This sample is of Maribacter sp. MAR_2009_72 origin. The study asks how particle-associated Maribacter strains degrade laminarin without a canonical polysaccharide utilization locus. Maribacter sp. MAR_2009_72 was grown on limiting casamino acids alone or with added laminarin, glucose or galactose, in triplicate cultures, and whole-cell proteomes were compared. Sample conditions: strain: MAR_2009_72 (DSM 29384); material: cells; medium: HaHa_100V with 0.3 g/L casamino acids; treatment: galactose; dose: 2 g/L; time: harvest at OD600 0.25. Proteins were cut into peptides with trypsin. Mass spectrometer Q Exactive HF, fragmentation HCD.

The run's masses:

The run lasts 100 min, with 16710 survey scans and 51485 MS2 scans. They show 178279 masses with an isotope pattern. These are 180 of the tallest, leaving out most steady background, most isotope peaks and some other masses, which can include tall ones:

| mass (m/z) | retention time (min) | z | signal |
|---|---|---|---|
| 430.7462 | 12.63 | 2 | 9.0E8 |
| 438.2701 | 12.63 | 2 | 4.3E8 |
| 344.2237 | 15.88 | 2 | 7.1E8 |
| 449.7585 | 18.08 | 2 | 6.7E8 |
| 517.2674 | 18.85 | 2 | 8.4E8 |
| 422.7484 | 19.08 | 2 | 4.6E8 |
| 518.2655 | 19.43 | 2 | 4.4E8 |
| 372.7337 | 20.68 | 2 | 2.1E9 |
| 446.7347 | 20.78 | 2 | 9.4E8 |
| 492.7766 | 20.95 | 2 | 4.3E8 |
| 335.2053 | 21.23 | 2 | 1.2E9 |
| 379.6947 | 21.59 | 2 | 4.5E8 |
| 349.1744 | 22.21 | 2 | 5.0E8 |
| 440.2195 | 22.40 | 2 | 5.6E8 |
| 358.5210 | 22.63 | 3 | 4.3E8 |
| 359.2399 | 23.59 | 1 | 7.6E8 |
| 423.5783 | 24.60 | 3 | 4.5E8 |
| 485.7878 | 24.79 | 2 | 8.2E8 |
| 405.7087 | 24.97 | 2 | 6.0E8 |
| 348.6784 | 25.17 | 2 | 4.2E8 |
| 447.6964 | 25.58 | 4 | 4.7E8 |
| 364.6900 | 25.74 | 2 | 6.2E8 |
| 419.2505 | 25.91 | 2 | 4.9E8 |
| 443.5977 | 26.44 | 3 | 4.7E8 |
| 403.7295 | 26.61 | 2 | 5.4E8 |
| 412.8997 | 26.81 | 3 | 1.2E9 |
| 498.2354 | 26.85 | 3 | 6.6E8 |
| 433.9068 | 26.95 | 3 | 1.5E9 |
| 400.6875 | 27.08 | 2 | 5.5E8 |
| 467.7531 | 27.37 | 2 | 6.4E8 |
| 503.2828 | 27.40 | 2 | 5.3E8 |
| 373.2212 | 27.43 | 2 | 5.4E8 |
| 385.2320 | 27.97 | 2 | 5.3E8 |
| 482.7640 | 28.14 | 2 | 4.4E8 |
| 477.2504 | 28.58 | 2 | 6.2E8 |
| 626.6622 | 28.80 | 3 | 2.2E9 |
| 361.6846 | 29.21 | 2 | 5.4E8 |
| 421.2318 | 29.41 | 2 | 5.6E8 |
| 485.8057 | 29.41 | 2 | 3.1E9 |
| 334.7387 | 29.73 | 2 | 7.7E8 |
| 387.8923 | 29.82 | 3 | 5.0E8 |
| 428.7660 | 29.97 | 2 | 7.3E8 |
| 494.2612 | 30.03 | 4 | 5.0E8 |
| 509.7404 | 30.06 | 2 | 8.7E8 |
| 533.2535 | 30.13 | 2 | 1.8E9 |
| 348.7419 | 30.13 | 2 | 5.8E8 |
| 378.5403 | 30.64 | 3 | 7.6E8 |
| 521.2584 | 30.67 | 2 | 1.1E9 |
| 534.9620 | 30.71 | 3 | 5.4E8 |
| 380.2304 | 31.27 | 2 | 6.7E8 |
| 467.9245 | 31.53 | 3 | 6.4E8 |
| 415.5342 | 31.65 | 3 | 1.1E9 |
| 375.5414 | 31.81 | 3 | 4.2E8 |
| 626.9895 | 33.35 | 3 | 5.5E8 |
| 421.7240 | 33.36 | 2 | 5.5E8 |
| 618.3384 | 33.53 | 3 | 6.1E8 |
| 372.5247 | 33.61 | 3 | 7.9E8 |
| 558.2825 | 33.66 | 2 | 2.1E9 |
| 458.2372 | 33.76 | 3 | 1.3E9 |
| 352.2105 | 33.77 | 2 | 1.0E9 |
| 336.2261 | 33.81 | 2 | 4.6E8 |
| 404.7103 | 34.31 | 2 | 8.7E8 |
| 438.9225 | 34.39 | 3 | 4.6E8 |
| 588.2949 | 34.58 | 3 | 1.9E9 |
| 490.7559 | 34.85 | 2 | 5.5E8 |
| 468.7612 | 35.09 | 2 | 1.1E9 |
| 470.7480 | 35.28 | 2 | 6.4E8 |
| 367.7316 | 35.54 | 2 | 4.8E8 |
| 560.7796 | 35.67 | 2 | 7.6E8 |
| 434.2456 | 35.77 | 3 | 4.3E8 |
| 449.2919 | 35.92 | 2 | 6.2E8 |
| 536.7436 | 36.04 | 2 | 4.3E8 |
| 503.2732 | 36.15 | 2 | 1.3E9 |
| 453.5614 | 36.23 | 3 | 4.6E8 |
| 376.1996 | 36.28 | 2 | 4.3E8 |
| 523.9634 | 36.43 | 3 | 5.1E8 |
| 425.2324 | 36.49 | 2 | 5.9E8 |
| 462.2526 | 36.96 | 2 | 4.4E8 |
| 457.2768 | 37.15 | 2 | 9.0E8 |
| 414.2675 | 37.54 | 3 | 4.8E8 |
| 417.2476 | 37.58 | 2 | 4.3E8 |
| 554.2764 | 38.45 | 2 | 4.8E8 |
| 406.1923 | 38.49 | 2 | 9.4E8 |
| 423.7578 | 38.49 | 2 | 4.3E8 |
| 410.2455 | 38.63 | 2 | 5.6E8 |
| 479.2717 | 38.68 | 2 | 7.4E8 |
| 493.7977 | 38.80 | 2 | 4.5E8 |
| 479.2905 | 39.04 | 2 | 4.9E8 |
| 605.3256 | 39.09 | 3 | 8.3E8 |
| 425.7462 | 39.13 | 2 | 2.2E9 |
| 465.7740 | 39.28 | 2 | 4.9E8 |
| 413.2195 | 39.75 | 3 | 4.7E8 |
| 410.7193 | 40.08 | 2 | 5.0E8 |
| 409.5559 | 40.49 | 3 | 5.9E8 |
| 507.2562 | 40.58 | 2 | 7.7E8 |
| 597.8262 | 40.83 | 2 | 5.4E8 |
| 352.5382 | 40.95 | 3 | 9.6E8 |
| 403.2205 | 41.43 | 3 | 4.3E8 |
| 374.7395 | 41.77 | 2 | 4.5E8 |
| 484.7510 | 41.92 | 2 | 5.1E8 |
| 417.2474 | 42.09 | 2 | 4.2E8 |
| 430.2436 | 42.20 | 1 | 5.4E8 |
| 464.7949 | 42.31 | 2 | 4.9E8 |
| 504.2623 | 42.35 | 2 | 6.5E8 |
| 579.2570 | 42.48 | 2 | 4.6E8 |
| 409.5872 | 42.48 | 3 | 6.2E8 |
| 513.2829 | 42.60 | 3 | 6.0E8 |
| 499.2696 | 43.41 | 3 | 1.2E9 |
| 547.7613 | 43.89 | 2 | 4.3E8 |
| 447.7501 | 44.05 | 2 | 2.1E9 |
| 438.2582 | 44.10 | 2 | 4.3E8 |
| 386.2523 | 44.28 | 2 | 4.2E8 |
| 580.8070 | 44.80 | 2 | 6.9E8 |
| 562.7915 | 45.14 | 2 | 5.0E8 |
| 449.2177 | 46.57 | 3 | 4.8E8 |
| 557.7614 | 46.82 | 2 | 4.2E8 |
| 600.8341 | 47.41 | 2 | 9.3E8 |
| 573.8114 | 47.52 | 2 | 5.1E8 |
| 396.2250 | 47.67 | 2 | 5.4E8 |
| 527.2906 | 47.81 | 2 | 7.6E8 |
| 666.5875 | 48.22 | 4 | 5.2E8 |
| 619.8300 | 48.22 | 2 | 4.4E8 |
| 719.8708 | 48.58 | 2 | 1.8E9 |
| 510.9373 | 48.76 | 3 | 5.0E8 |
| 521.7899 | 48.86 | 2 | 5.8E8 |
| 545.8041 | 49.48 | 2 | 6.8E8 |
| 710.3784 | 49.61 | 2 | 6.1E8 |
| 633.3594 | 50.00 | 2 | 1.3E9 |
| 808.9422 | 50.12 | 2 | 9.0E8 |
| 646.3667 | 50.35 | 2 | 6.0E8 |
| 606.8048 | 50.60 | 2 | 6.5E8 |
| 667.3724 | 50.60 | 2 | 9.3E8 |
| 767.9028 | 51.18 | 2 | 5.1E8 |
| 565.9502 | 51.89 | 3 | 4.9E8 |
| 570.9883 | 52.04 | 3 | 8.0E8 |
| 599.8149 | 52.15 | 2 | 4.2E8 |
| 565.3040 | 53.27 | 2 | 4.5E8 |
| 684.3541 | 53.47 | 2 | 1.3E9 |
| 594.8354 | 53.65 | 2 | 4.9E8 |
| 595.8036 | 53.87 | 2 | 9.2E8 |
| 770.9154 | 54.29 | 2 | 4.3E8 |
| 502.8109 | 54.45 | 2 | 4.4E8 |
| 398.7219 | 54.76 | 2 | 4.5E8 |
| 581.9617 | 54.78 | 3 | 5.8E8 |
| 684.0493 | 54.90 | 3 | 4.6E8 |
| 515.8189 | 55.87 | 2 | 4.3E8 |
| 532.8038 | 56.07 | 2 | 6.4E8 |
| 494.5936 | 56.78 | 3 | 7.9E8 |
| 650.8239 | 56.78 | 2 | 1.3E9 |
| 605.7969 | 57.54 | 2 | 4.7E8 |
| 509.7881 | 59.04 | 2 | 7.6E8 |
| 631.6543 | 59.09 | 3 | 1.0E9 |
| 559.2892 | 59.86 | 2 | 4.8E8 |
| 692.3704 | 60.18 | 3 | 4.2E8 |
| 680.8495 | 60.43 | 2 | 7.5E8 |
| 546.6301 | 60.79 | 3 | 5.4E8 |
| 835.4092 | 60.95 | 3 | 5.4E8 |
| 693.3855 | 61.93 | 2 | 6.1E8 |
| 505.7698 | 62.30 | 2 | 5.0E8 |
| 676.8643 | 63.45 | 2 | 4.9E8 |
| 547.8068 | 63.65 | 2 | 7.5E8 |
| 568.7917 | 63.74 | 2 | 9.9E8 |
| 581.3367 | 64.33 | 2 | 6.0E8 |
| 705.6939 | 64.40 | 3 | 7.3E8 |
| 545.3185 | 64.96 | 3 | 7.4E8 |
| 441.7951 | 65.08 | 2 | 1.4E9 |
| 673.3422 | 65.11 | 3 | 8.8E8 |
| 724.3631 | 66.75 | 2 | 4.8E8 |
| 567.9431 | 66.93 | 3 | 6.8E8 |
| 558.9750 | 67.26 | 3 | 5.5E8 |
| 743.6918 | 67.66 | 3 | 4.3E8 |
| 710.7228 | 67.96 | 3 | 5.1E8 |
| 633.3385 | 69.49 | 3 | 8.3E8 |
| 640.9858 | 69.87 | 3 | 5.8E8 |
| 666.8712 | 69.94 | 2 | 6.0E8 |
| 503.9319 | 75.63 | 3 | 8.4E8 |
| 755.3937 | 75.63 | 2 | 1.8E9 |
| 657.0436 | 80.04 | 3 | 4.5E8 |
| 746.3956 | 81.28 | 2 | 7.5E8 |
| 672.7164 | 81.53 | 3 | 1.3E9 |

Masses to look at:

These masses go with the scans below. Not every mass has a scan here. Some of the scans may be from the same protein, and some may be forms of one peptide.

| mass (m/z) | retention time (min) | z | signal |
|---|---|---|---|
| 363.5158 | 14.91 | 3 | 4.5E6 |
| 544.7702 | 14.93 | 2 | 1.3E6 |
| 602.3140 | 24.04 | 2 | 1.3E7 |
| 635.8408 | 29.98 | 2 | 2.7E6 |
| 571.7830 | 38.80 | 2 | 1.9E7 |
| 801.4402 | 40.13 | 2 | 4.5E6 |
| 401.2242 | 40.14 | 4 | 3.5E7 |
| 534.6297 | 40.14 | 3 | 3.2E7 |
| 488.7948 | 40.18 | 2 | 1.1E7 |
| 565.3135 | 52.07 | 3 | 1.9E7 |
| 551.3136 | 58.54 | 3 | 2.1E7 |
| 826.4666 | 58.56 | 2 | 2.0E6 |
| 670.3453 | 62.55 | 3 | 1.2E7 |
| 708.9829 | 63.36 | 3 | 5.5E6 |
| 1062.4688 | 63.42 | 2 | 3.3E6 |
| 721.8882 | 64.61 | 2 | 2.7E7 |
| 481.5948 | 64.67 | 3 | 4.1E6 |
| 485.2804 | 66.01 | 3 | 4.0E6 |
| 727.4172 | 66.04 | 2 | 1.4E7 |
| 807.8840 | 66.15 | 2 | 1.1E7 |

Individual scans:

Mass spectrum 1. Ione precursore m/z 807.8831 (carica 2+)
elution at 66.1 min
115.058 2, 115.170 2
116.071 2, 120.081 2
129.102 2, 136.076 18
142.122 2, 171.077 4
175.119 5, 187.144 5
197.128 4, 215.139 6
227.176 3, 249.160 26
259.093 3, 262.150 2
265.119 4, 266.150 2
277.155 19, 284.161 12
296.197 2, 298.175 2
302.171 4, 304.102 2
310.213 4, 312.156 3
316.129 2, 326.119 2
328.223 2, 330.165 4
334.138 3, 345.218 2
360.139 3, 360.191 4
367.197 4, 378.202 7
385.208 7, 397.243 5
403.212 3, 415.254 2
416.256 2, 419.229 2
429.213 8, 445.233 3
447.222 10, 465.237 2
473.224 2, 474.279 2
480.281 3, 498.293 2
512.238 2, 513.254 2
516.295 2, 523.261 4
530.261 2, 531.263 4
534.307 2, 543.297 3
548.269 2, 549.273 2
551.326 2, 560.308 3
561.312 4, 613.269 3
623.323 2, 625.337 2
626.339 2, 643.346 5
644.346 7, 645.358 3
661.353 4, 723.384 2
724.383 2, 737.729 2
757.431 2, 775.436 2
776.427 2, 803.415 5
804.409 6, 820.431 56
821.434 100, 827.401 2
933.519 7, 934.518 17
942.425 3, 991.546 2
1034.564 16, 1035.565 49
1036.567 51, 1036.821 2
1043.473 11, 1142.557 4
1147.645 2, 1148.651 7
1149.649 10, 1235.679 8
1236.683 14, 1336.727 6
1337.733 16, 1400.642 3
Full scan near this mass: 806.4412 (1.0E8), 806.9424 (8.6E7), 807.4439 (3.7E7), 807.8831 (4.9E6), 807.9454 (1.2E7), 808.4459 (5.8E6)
Matched peaks: no assignments
Matches: no reliable match
Seems to contain ions of: LYTSITIPTVFNSR (2+), giving y1 175.119, y2 262.150, b2 277.155, b3 378.202, b4 465.237, y4 523.261, y6 723.384, y7 820.431, y8 933.519, y9 1034.564, y10 1147.645, b11 1236.683

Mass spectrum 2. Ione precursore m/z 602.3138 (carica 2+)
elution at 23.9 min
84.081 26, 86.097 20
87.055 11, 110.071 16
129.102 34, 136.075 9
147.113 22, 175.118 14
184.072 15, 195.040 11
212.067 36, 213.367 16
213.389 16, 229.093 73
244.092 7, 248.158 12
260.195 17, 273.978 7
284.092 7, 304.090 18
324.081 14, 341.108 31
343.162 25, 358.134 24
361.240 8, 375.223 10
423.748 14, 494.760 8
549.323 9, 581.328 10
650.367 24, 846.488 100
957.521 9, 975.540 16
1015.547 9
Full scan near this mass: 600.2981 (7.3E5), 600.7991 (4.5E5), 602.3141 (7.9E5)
Matched peaks:
147.113: y1 +K
248.158: y2 +T
361.240: y3 +I
549.323: y5 +ST
650.367: y6 +T
375.223: y7++ +V
846.488: y8 +P
423.748: y8++
975.540: y9 +E
229.093: b2 +NN
358.134: b3 +E
129.102: y1-H2O
957.521: y9-H2O
212.067: b2-NH3
341.108: b3-NH3
87.055: a1
244.092: int NE
84.081: Imm-K-NH3
86.097: Imm-L/I
Matches:
- NNEPVTSTITK | 99%

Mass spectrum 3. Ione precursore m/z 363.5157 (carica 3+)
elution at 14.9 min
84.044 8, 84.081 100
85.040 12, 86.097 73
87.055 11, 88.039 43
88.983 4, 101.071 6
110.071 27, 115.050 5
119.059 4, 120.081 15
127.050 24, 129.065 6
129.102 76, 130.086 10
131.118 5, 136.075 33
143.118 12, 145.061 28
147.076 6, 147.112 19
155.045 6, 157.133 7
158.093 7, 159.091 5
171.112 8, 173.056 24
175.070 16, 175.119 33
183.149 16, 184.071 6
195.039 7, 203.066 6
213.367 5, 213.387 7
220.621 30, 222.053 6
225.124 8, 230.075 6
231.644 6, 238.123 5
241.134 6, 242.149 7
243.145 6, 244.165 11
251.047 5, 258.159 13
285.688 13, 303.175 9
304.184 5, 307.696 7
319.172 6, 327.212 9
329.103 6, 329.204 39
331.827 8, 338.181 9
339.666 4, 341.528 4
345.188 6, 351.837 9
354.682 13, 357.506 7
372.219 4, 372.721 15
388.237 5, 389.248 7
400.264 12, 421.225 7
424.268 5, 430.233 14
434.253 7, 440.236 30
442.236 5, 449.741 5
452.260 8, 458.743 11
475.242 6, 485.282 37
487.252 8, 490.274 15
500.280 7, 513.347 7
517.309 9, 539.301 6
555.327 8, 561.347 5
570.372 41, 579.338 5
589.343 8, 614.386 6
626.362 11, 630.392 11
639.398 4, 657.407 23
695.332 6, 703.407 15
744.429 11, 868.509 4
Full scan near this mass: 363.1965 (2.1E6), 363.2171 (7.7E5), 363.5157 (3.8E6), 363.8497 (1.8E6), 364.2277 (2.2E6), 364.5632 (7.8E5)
Matched peaks:
147.112: y1 +K
244.165: y2 +P
400.264: y3 +R
513.347: y4 +L
570.372: y5 +G
285.688: y5++
657.407: y6 +S
329.204: y6++
744.429: y7 +S
372.721: y7++
430.233: y8++ +D
458.743: y9++ +G
487.252: y10++ +G
173.056: b2 +DG
230.075: b3 +G
129.102: y1-H2O
130.086: y1-NH3
639.398: y6-H2O
421.225: y8-H2O++
449.741: y9-H2O++
155.045: b2-H2O
88.039: a1
145.061: a2
357.506: p-H2O+++
327.212: int GLR
84.081: Imm-K-NH3
86.097: Imm-L/I
Matches:
- DGGDSSGLRPK | 99%
From: Redox protein (SAMN05192545_3536, A0ABY0UY33, Maribacter dokdonensis)

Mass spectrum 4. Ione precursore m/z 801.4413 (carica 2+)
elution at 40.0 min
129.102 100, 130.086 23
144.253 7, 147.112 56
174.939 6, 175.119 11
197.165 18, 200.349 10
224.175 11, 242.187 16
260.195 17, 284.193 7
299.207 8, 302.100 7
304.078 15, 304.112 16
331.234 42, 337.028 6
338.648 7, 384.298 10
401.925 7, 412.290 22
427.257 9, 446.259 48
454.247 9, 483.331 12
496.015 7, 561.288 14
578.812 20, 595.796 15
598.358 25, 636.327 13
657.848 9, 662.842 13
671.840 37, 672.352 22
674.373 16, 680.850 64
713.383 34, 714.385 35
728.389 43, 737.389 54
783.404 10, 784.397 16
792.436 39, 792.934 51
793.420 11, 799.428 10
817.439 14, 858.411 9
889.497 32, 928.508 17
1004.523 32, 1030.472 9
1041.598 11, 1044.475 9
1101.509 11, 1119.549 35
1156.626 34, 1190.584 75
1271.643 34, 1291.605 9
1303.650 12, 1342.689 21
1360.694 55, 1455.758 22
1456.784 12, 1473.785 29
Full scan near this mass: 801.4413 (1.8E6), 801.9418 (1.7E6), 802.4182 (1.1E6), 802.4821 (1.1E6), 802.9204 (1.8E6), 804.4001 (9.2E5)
Matched peaks:
147.112: y1 +K
260.195: y2 +I
331.234: y3 +A
446.259: y4 +D
561.288: y5 +D
674.373: y6 +L
889.497: y8 +SK
1004.523: y9 +D
1119.549: y10 +D
1190.584: y11 +A
595.796: y11++
1303.650: y12 +L
1360.694: y13 +G
680.850: y13++
1473.785: y14 +L
737.389: y14++
242.187: b2 +KL
299.207: b3 +G
412.290: b4 +L
483.331: b5 +A
598.358: b6 +D
713.383: b7 +D
928.508: b9 +SK
1041.598: b10 +L
1156.626: b11 +D
578.812: b11++
1271.643: b12 +D
636.327: b12++
1342.689: b13 +A
671.840: b13++
1455.758: b14 +I
728.389: b14++
129.102: y1-H2O
130.086: y1-NH3
224.175: b2-H2O
662.842: b13-H2O++
384.298: a4
792.436: p-H2O++
792.934: p-NH3++
302.100: int ADD
Matches:
- KLGLADDSKLDDAIK | 99%

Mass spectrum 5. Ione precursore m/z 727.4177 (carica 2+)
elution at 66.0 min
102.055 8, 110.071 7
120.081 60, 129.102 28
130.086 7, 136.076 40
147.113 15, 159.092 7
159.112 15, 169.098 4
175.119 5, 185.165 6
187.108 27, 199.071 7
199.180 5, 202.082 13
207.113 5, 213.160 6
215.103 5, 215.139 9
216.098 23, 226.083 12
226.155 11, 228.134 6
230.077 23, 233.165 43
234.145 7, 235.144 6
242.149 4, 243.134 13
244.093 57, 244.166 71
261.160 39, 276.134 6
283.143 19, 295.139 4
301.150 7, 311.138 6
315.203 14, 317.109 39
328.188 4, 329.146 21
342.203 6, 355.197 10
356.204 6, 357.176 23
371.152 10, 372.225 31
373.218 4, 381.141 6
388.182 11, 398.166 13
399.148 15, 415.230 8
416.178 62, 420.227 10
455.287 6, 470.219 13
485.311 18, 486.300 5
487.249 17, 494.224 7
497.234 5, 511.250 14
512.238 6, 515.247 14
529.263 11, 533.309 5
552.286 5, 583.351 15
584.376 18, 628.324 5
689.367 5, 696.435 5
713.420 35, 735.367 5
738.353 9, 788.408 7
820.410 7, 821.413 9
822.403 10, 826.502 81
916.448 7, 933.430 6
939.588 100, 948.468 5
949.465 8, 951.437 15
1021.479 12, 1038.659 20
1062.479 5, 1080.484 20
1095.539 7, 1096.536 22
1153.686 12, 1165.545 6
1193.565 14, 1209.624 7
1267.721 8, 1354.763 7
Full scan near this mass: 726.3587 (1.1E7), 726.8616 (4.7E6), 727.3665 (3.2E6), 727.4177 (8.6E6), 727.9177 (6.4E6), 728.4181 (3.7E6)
Matched peaks:
147.113: y1 +K
244.166: y2 +P
315.203: y3 +A
372.225: y4 +G
485.311: y5 +L
584.376: y6 +V
713.420: y7 +E
826.502: y8 +I
939.588: y9 +I
1038.659: y10 +V
1153.686: y11 +D
1267.721: y12 +N
1354.763: y13 +S
187.108: b2 +VS
301.150: b3 +N
416.178: b4 +D
515.247: b5 +V
628.324: b6 +I
129.102: y1-H2O
130.086: y1-NH3
226.155: y2-H2O
355.197: y4-NH3
169.098: b2-H2O
283.143: b3-H2O
398.166: b4-H2O
399.148: b4-NH3
497.234: b5-H2O
159.112: a2
388.182: a4
487.249: a5
185.165: int VI-CO
202.082: int SN
213.160: int VI
215.103: int DV
215.139: int IE-CO
230.077: int ND
242.149: int LGA
243.134: int IE
317.109: int SND
328.188: int DVI
329.146: int NDV
342.203: int IEV
455.287: int VIIE
102.055: Imm-E
Matches:
- VSNDVIIEVLGAPK | 99%
Likely interfering peptide: LFIEESSDLWSK (2+), giving y2 234.145, b2 261.160, y3 420.227, y4 533.309, y6 735.367, y7 822.403, y8 951.437, y9 1080.484, y10 1193.565

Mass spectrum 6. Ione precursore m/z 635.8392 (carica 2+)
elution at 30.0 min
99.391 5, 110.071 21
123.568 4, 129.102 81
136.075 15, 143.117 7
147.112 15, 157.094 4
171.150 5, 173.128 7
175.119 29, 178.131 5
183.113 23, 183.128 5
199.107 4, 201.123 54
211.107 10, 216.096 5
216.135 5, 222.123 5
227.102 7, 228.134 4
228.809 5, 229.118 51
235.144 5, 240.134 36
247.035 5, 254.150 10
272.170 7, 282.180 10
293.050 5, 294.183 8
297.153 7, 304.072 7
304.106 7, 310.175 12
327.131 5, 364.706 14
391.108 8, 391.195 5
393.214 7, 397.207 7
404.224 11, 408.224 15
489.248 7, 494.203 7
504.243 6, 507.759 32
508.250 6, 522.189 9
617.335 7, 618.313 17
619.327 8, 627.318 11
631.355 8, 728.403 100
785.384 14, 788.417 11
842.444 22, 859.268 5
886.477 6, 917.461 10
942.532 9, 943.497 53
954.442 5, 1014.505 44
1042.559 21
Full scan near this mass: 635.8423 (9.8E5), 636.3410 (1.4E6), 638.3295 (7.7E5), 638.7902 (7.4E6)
Matched peaks:
175.119: y1 +R
404.224: y3 +TQ
631.355: y5 +NL
728.403: y6 +P
364.706: y6++
842.444: y7 +N
943.497: y8 +T
1042.559: y9 +V
229.118: b2 +EV
211.107: b2-H2O
310.175: b3-H2O
201.123: a2
627.318: p-NH3++
216.096: int TN
228.134: int NL
Matches:
- EVVTNPNLTQR | 99%

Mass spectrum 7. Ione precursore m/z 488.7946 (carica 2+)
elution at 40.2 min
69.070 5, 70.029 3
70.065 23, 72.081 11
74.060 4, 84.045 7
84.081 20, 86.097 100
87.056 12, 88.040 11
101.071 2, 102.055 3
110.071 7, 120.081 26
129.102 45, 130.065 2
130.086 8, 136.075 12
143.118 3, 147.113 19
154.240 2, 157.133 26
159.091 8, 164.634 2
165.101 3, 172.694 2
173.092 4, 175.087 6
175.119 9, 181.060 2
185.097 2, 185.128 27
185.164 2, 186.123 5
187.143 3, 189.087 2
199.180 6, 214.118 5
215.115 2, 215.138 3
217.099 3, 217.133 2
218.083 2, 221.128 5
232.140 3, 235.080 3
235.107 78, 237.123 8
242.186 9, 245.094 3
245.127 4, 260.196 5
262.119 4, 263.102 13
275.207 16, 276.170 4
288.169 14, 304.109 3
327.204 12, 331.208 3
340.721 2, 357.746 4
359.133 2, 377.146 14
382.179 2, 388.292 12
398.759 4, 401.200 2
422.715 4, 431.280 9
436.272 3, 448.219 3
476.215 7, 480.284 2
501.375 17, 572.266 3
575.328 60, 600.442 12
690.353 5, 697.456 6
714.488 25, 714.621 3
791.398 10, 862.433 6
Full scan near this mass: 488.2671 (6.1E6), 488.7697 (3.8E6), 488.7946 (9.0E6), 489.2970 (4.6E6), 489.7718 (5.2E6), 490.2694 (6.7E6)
Matched peaks:
147.113: y1 +K
275.207: y2 +K
388.292: y3 +L
501.375: y4 +I
600.442: y5 +V
714.488: y6 +N
357.746: y6++
431.280: y7++ +F
263.102: b2 +DF
377.146: b3 +N
476.215: b4 +V
129.102: y1-H2O
130.086: y1-NH3
697.456: y6-NH3
245.094: b2-H2O
359.133: b3-H2O
572.266: b5-NH3
88.040: a1
235.107: a2
448.219: a4
480.284: p-NH3++
186.123: int NV-CO
214.118: int NV
242.186: int LK
262.119: int FN
327.204: int NVI
72.081: Imm-V
84.081: Imm-K-NH3
86.097: Imm-L/I
87.056: Imm-N
120.081: Imm-F
Matches:
- DFNVILKK | 99%
Likely interfering peptide: IATDPFVGR (2+), giving y1 175.119, b2 185.128, y2 232.140, y3 331.208, b4 401.200, y5 575.328, y6 690.353

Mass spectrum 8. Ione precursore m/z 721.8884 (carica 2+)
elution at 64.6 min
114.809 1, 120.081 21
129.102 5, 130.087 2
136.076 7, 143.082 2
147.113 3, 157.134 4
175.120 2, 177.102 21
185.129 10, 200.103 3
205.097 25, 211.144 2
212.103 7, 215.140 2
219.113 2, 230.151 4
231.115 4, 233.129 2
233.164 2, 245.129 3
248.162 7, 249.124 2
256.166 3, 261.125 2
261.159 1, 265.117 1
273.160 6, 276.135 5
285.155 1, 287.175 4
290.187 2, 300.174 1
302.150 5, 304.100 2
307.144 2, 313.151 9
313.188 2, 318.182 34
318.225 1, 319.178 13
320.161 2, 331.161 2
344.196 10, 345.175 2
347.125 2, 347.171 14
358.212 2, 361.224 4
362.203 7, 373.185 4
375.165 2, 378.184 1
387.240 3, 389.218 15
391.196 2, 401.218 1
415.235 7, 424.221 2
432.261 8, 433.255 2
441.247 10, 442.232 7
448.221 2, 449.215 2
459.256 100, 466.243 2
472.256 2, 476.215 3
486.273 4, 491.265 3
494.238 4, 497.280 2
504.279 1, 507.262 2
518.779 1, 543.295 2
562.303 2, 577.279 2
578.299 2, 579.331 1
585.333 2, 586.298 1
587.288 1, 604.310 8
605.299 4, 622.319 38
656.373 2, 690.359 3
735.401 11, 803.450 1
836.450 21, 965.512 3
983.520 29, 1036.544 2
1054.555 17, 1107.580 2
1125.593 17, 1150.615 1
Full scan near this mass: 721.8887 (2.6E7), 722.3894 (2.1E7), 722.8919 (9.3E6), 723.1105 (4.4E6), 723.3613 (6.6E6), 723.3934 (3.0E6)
Matched peaks:
147.113: y1 +K
248.162: y2 +T
362.203: y3 +N
459.256: y4 +P
622.319: y5 +Y
735.401: y6 +I
836.450: y7 +T
983.520: y8 +F
1054.555: y9 +A
1125.593: y10 +A
205.097: b2 +GF
318.182: b3 +I
389.218: b4 +A
129.102: y1-H2O
130.087: y1-NH3
230.151: y2-H2O
344.196: y3-H2O
345.175: y3-NH3
441.247: y4-H2O
442.232: y4-NH3
604.310: y5-H2O
965.512: y8-H2O
1036.544: y9-H2O
518.779: y9-H2O++
1107.580: y10-H2O
300.174: b3-H2O
690.359: b7-H2O
803.450: b8-H2O
177.102: a2
290.187: a3
361.224: a4
143.082: int AA
157.134: int IA-CO
185.129: int IA
212.103: int PN
215.140: int TI
219.113: int AF
231.115: int FT-H2O
233.129: int YP-CO
233.164: int FI-CO
249.124: int FT
256.166: int IAA
261.125: int YP
261.159: int FI
302.150: int AFT-H2O
313.151: int PNT
320.161: int AFT
375.165: int YPN
391.196: int AAFT
476.215: int YPNT
120.081: Imm-F
136.076: Imm-Y
Matches:
- GFIAAFTIYPNTK | 99%

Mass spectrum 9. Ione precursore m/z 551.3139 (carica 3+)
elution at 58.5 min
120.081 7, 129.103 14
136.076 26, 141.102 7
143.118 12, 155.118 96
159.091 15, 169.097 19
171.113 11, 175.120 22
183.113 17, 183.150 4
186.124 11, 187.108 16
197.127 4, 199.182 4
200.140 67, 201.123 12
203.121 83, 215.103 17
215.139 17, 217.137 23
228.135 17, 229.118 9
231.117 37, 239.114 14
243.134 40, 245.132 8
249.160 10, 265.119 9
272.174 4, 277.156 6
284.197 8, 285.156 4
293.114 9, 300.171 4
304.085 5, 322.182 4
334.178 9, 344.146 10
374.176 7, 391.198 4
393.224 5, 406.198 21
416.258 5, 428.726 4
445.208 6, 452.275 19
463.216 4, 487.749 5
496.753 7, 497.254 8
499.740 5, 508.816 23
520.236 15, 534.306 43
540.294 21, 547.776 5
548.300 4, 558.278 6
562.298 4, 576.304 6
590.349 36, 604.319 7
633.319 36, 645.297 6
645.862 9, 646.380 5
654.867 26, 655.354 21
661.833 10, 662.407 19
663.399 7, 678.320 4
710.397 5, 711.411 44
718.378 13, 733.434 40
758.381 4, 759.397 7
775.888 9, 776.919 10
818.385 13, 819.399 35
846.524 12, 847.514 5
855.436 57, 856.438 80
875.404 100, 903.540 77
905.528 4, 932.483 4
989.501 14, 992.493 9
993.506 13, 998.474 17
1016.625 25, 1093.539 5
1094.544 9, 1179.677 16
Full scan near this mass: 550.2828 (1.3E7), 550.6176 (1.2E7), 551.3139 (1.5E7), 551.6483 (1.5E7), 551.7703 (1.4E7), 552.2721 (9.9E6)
Matched peaks:
175.120: y1 +R
534.306: y4 +PYV
662.407: y5 +K
733.434: y6 +A
846.524: y7 +L
903.540: y8 +G
452.275: y8++
1016.625: y9 +L
508.816: y9++
1179.677: y10 +Y
590.349: y10++
654.867: y11++ +E
711.411: y12++ +I
776.919: y13++ +M
231.117: b2 +VM
645.862: y11-H2O++
203.121: a2
284.197: int LGL
334.178: int YLG
374.176: int MIE
406.198: int IEY
463.216: int EYLG
136.076: Imm-Y
Matches:
- VMIEYLGLAKPYVR | 99%
Likely interfering peptide: VDLDITHPLSYGYR (3+), giving b2 215.103, y5 645.297, y6 758.381, y7 855.436, y8 992.493, y9 1093.539

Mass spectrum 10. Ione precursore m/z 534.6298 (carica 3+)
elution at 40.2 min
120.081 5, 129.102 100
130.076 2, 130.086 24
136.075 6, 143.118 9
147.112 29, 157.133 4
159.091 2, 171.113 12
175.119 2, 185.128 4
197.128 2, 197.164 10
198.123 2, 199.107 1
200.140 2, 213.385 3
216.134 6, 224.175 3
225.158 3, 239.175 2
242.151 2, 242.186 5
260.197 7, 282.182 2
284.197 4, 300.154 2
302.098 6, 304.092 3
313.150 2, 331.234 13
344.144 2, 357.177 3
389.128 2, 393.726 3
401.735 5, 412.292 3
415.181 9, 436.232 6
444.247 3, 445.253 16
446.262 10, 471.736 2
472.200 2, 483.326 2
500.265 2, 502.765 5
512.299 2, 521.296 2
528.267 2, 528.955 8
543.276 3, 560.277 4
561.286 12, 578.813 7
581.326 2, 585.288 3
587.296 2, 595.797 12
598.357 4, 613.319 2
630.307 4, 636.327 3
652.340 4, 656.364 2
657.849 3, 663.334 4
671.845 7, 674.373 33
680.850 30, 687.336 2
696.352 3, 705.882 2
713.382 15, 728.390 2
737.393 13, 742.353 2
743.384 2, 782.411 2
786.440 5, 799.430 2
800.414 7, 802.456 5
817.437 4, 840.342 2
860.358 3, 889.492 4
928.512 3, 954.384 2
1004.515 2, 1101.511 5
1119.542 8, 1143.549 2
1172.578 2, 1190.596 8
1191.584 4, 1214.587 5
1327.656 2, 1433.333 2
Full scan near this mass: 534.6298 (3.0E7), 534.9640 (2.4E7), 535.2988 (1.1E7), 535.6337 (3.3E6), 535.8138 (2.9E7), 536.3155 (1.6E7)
Same neutral mass as scan 4, in a different charge state and at about the same time. The peaks in common include that scan's y6, y8, y9, y10, y11, y11++, y13++ and y14++.
Matched peaks:
147.112: y1 +K
260.197: y2 +I
331.234: y3 +A
446.262: y4 +D
561.286: y5 +D
674.373: y6 +L
802.456: y7 +K
401.735: y7++
889.492: y8 +S
445.253: y8++
1004.515: y9 +D
502.765: y9++
1119.542: y10 +D
560.277: y10++
1190.596: y11 +A
595.797: y11++
652.340: y12++ +L
680.850: y13++ +G
737.393: y14++ +L
242.186: b2 +KL
412.292: b4 +GL
483.326: b5 +A
598.357: b6 +D
713.382: b7 +D
800.414: b8 +S
928.512: b9 +K
521.296: b10++ +L
578.813: b11++ +D
636.327: b12++ +D
671.845: b13++ +A
728.390: b14++ +I
129.102: y1-H2O
130.086: y1-NH3
543.276: y5-H2O
656.364: y6-H2O
1172.578: y11-H2O
224.175: b2-H2O
225.158: b2-NH3
282.182: b3-NH3
581.326: b6-NH3
696.352: b7-NH3
782.411: b8-H2O
512.299: b10-H2O++
663.334: b13-NH3++
528.955: p-NH3+++
143.118: int LG-CO
157.133: int LA-CO
171.113: int LG
185.128: int LA
198.123: int SK-H2O
216.134: int SK
242.151: int GLA
284.197: int LGL
300.154: int LAD
302.098: int ADD
344.144: int LDD
357.177: int GLAD
389.128: int ADDS
415.181: int LADD
444.247: int DSKL
Matches:
- KLGLADDSKLDDAIK | 99%

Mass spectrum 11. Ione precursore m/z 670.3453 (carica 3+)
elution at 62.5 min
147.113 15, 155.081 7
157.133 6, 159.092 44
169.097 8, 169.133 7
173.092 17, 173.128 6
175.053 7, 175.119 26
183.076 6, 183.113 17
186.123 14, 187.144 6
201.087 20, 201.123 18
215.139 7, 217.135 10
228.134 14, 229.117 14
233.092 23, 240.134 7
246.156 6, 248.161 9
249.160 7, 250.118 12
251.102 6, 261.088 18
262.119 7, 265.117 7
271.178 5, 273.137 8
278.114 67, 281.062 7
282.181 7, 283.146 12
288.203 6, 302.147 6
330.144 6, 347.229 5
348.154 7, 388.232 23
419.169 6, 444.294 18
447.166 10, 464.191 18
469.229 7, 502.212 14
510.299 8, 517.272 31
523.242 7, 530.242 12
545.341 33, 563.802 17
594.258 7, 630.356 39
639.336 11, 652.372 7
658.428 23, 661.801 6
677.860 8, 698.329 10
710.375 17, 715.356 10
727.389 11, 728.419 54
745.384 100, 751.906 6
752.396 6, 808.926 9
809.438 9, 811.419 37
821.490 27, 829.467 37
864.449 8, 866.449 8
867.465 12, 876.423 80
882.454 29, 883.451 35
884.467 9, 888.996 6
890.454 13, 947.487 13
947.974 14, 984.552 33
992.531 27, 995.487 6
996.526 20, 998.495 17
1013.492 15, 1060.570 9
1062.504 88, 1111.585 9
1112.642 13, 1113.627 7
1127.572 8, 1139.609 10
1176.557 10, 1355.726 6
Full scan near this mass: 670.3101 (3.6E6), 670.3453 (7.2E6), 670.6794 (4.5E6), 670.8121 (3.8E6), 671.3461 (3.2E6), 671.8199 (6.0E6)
Matched peaks:
147.113: y1 +K
248.161: y2 +T
347.229: y3 +V
510.299: y4 +Y
639.336: y5 +E
710.375: y6 +A
811.419: y7 +T
882.454: y8 +A
1013.492: y9 +M
563.802: y10++ +L
186.123: b2 +GK
715.356: b7
883.451: b9 +PA
996.526: b10 +L
1127.572: b11 +M
864.449: y8-H2O
995.487: y9-H2O
169.097: b2-NH3
698.329: b7-NH3
Matches:
- GKPFGPMPALMATAEYVTK | 99%
From: Thymidine kinase (tdk, A0A1H4KQ86, Maribacter dokdonensis)
Likely interfering peptide: YNWMDIEAAAR (2+), giving y1 175.119, y2 246.156, b2 278.114, y4 388.232, b3 464.191, y5 517.272, y6 630.356, y7 745.384, y8 876.423, y9 1062.504

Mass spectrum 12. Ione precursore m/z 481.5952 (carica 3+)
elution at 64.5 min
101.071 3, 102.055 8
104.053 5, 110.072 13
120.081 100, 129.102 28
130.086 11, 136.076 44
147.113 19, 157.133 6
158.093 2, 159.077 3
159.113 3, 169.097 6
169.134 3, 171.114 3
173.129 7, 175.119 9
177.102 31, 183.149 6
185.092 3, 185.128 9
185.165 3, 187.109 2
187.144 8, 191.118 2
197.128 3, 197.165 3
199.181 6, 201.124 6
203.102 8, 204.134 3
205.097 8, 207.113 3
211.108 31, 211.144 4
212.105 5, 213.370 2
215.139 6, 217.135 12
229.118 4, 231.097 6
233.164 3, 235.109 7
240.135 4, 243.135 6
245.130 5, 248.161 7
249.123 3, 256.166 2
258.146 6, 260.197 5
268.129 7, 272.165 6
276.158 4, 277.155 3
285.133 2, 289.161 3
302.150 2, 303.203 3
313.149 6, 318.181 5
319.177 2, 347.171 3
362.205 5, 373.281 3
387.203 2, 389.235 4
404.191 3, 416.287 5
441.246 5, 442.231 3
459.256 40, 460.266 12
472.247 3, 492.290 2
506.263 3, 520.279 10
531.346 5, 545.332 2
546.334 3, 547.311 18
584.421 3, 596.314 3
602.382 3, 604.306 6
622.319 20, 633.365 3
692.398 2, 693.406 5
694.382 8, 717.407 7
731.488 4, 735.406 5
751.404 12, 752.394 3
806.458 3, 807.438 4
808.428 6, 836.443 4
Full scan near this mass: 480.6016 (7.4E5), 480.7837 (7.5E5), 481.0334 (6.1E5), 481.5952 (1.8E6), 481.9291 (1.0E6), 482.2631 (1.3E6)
The same neutral mass as scan 8, at another charge and at about the same time. Recurring here: scan 8's b3, y1, y2, y3, y4, y5, y6 and y7.
Matched peaks:
147.113: y1 +K
248.161: y2 +T
362.205: y3 +N
459.256: y4 +P
622.319: y5 +Y
735.406: y6 +I
836.443: y7 +T
205.097: b2 +GF
318.181: b3 +I
129.102: y1-H2O
130.086: y1-NH3
441.246: y4-H2O
442.231: y4-NH3
604.306: y5-H2O
177.102: a2
157.133: int IA-CO
185.128: int IA
187.144: int TI-CO
197.128: int TI-H2O
215.139: int TI
249.123: int FT
256.166: int IAA
277.155: int IY
313.149: int PNT
120.081: Imm-F
136.076: Imm-Y
Matches:
- GFIAAFTIYPNTK | 99%
Likely interfering peptide: KYDIIDFELGVK (3+), giving y3 303.203, y4 416.287, b4 520.279, y5 545.332, b5 633.365, y6 692.398

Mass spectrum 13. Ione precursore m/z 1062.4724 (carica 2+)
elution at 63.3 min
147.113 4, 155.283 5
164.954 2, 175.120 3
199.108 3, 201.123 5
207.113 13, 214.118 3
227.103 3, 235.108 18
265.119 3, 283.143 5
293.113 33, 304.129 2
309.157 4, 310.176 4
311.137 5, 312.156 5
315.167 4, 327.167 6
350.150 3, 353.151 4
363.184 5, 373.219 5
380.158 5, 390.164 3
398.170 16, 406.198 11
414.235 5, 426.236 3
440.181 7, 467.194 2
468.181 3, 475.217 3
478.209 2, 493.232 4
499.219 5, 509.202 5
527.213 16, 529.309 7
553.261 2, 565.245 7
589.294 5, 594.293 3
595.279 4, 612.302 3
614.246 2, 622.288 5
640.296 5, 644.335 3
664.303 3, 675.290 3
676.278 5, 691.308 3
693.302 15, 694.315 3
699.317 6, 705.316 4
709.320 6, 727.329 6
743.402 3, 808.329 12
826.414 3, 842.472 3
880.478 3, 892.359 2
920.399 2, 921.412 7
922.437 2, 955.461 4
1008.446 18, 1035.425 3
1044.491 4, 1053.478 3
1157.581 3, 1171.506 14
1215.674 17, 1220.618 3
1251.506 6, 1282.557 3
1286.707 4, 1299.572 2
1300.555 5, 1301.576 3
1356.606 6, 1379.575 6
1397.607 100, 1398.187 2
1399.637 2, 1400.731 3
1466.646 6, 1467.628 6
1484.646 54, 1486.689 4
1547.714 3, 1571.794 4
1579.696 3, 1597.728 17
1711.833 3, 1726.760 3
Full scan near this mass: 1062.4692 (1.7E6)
Matched peaks:
147.113: y1 +K
363.184: y3 +TD
478.209: y4 +D
565.245: y5 +S
693.302: y6 +Q
808.329: y7 +D
921.412: y8 +L
1008.446: y9 +S
1171.506: y10 +Y
1300.555: y11 +E
1397.607: y12 +P
1484.646: y13 +S
1597.728: y14 +L
1726.760: y15 +E
235.108: b2 +SF
398.170: b3 +Y
527.213: b4 +E
640.296: b5 +L
727.329: b6 +S
675.290: y6-H2O
676.278: y6-NH3
1282.557: y11-H2O
1379.575: y12-H2O
1467.628: y13-NH3
1579.696: y14-H2O
380.158: b3-H2O
509.202: b4-H2O
622.288: b5-H2O
709.320: b6-H2O
207.113: a2
499.219: a4
612.302: a5
199.108: int PE-CO
201.123: int LS
227.103: int PE
265.119: int YE-CO
283.143: int FY-CO
293.113: int YE
311.137: int FY
390.164: int PEY
406.198: int YEL
440.181: int FYE
493.232: int YELS
553.261: int FYEL
Matches:
- SFYELSPEYSLDQSDTDK | 99%
Likely interfering peptide: GFNSFGNNAPLYVVDGVPTR (2+), giving y1 175.120, y3 373.219, y5 529.309, y6 644.335, y7 743.402, y8 842.472, y11 1215.674, y12 1286.707

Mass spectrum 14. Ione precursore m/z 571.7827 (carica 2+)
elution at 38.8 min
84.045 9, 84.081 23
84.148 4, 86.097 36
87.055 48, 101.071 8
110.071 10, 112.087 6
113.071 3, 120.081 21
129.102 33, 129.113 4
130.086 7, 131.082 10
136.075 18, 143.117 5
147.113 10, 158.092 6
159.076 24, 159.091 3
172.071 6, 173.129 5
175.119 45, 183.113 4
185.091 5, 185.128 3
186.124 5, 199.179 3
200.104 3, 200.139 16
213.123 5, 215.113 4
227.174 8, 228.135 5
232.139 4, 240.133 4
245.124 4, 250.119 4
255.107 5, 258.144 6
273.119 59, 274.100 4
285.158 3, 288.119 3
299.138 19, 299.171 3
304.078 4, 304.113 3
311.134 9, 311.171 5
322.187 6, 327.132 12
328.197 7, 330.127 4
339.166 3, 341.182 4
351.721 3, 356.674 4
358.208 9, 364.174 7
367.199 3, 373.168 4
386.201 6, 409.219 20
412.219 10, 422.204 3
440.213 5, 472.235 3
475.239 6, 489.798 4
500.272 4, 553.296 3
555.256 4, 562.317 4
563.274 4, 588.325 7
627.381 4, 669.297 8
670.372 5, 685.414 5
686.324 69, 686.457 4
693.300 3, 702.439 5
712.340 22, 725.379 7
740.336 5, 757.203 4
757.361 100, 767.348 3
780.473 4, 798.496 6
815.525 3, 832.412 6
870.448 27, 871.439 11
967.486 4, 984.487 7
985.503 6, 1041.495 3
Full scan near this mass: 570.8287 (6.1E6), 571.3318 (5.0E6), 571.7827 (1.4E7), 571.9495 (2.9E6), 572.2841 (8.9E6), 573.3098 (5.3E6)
Matched peaks:
175.119: y1 +R
322.187: y2 +F
409.219: y3 +S
686.324: y5 +NY
757.361: y6 +A
870.448: y7 +L
984.487: y8 +N
159.076: b2 +TG
273.119: b3 +N
386.201: b4 +L
158.092: y1-NH3
555.256: y4-NH3
669.297: y5-NH3
740.336: y6-NH3
255.107: b3-H2O
440.213: b5-NH3
131.082: a2
245.124: a3
358.208: a4
563.274: p-NH3++
172.071: int GN
185.128: int LA
200.139: int NL-CO
228.135: int NL
299.171: int NLA
86.097: Imm-L/I
87.055: Imm-N
112.087: Imm-R-NH3
120.081: Imm-F
129.113: Imm-R
136.075: Imm-Y
Matches:
- TGNLANYSFR | 99%
From: Thymidine kinase (tdk, A0A1H4KQ86, Maribacter dokdonensis)

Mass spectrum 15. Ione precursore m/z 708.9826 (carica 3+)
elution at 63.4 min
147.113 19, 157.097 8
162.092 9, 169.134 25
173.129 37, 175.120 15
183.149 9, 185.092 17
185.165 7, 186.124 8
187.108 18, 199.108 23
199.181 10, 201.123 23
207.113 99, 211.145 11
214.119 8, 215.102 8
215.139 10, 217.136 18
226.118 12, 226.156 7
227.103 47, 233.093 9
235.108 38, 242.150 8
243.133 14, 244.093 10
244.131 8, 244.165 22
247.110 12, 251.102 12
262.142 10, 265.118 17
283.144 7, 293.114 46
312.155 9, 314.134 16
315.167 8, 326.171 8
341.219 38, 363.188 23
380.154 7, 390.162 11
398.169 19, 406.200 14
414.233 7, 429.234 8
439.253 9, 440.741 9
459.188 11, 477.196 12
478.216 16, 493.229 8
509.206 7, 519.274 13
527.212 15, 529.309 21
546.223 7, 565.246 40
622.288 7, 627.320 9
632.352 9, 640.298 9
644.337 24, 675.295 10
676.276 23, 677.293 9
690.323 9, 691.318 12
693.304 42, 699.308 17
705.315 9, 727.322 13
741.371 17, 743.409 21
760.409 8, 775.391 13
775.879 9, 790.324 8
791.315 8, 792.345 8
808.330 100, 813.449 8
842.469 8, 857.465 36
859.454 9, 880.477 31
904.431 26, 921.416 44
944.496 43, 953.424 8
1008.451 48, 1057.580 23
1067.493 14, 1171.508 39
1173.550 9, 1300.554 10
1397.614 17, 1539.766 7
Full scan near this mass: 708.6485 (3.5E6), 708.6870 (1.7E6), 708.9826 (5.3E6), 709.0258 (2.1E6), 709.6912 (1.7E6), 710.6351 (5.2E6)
Matched peaks:
147.113: y1 +K
262.142: y2 +D
363.188: y3 +T
478.216: y4 +D
565.246: y5 +S
693.304: y6 +Q
808.330: y7 +D
921.416: y8 +L
1008.451: y9 +S
1171.508: y10 +Y
1300.554: y11 +E
1397.614: y12 +P
699.308: y12++
235.108: b2 +SF
398.169: b3 +Y
527.212: b4 +E
640.298: b5 +L
727.322: b6 +S
953.424: b8 +PE
244.131: y2-H2O
675.295: y6-H2O
676.276: y6-NH3
790.324: y7-H2O
791.315: y7-NH3
509.206: b4-H2O
622.288: b5-H2O
207.113: a2
314.134: int SPE
406.200: int YEL
477.196: int SPEY
493.229: int YELS
Matches:
- SFYELSPEYSLDQSDTDK with an M+1 precursor | 99%

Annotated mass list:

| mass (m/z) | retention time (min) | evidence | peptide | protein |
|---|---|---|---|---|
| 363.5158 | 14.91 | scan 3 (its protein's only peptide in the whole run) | DGGDSSGLRPK | Redox protein (A0ABY0UY33) (rests on one peptide) |
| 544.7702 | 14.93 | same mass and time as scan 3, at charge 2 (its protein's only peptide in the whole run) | DGGDSSGLRPK | Redox protein (A0ABY0UY33) (rests on one peptide) |
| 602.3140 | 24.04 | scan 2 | NNEPVTSTITK | - |
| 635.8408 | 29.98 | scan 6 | EVVTNPNLTQR | - |
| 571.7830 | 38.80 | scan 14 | TGNLANYSFR | tdk |
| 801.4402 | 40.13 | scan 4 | KLGLADDSKLDDAIK | - |
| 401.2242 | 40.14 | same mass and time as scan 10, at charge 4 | KLGLADDSKLDDAIK | - |
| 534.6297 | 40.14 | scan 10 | KLGLADDSKLDDAIK | - |
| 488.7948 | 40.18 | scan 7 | DFNVILKK | - |
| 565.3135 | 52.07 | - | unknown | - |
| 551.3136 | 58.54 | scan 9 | VMIEYLGLAKPYVR | - |
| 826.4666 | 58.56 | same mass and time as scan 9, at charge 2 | VMIEYLGLAKPYVR | - |
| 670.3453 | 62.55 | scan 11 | GKPFGPMPALMATAEYVTK | tdk |
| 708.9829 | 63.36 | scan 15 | SFYELSPEYSLDQSDTDK with an M+1 precursor | - |
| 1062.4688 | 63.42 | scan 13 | SFYELSPEYSLDQSDTDK | - |
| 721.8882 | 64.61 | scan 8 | GFIAAFTIYPNTK | - |
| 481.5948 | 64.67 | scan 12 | GFIAAFTIYPNTK | - |
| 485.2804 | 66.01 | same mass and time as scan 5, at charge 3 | VSNDVIIEVLGAPK | - |
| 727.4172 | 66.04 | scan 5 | VSNDVIIEVLGAPK | - |
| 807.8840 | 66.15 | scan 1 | unknown | - |

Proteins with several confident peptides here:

- Scans 11 and 14: 2 peptides of Thymidine kinase (tdk, A0A1H4KQ86, Maribacter dokdonensis). These scans cover residues 127-145 and 153-162 of its 214 residues.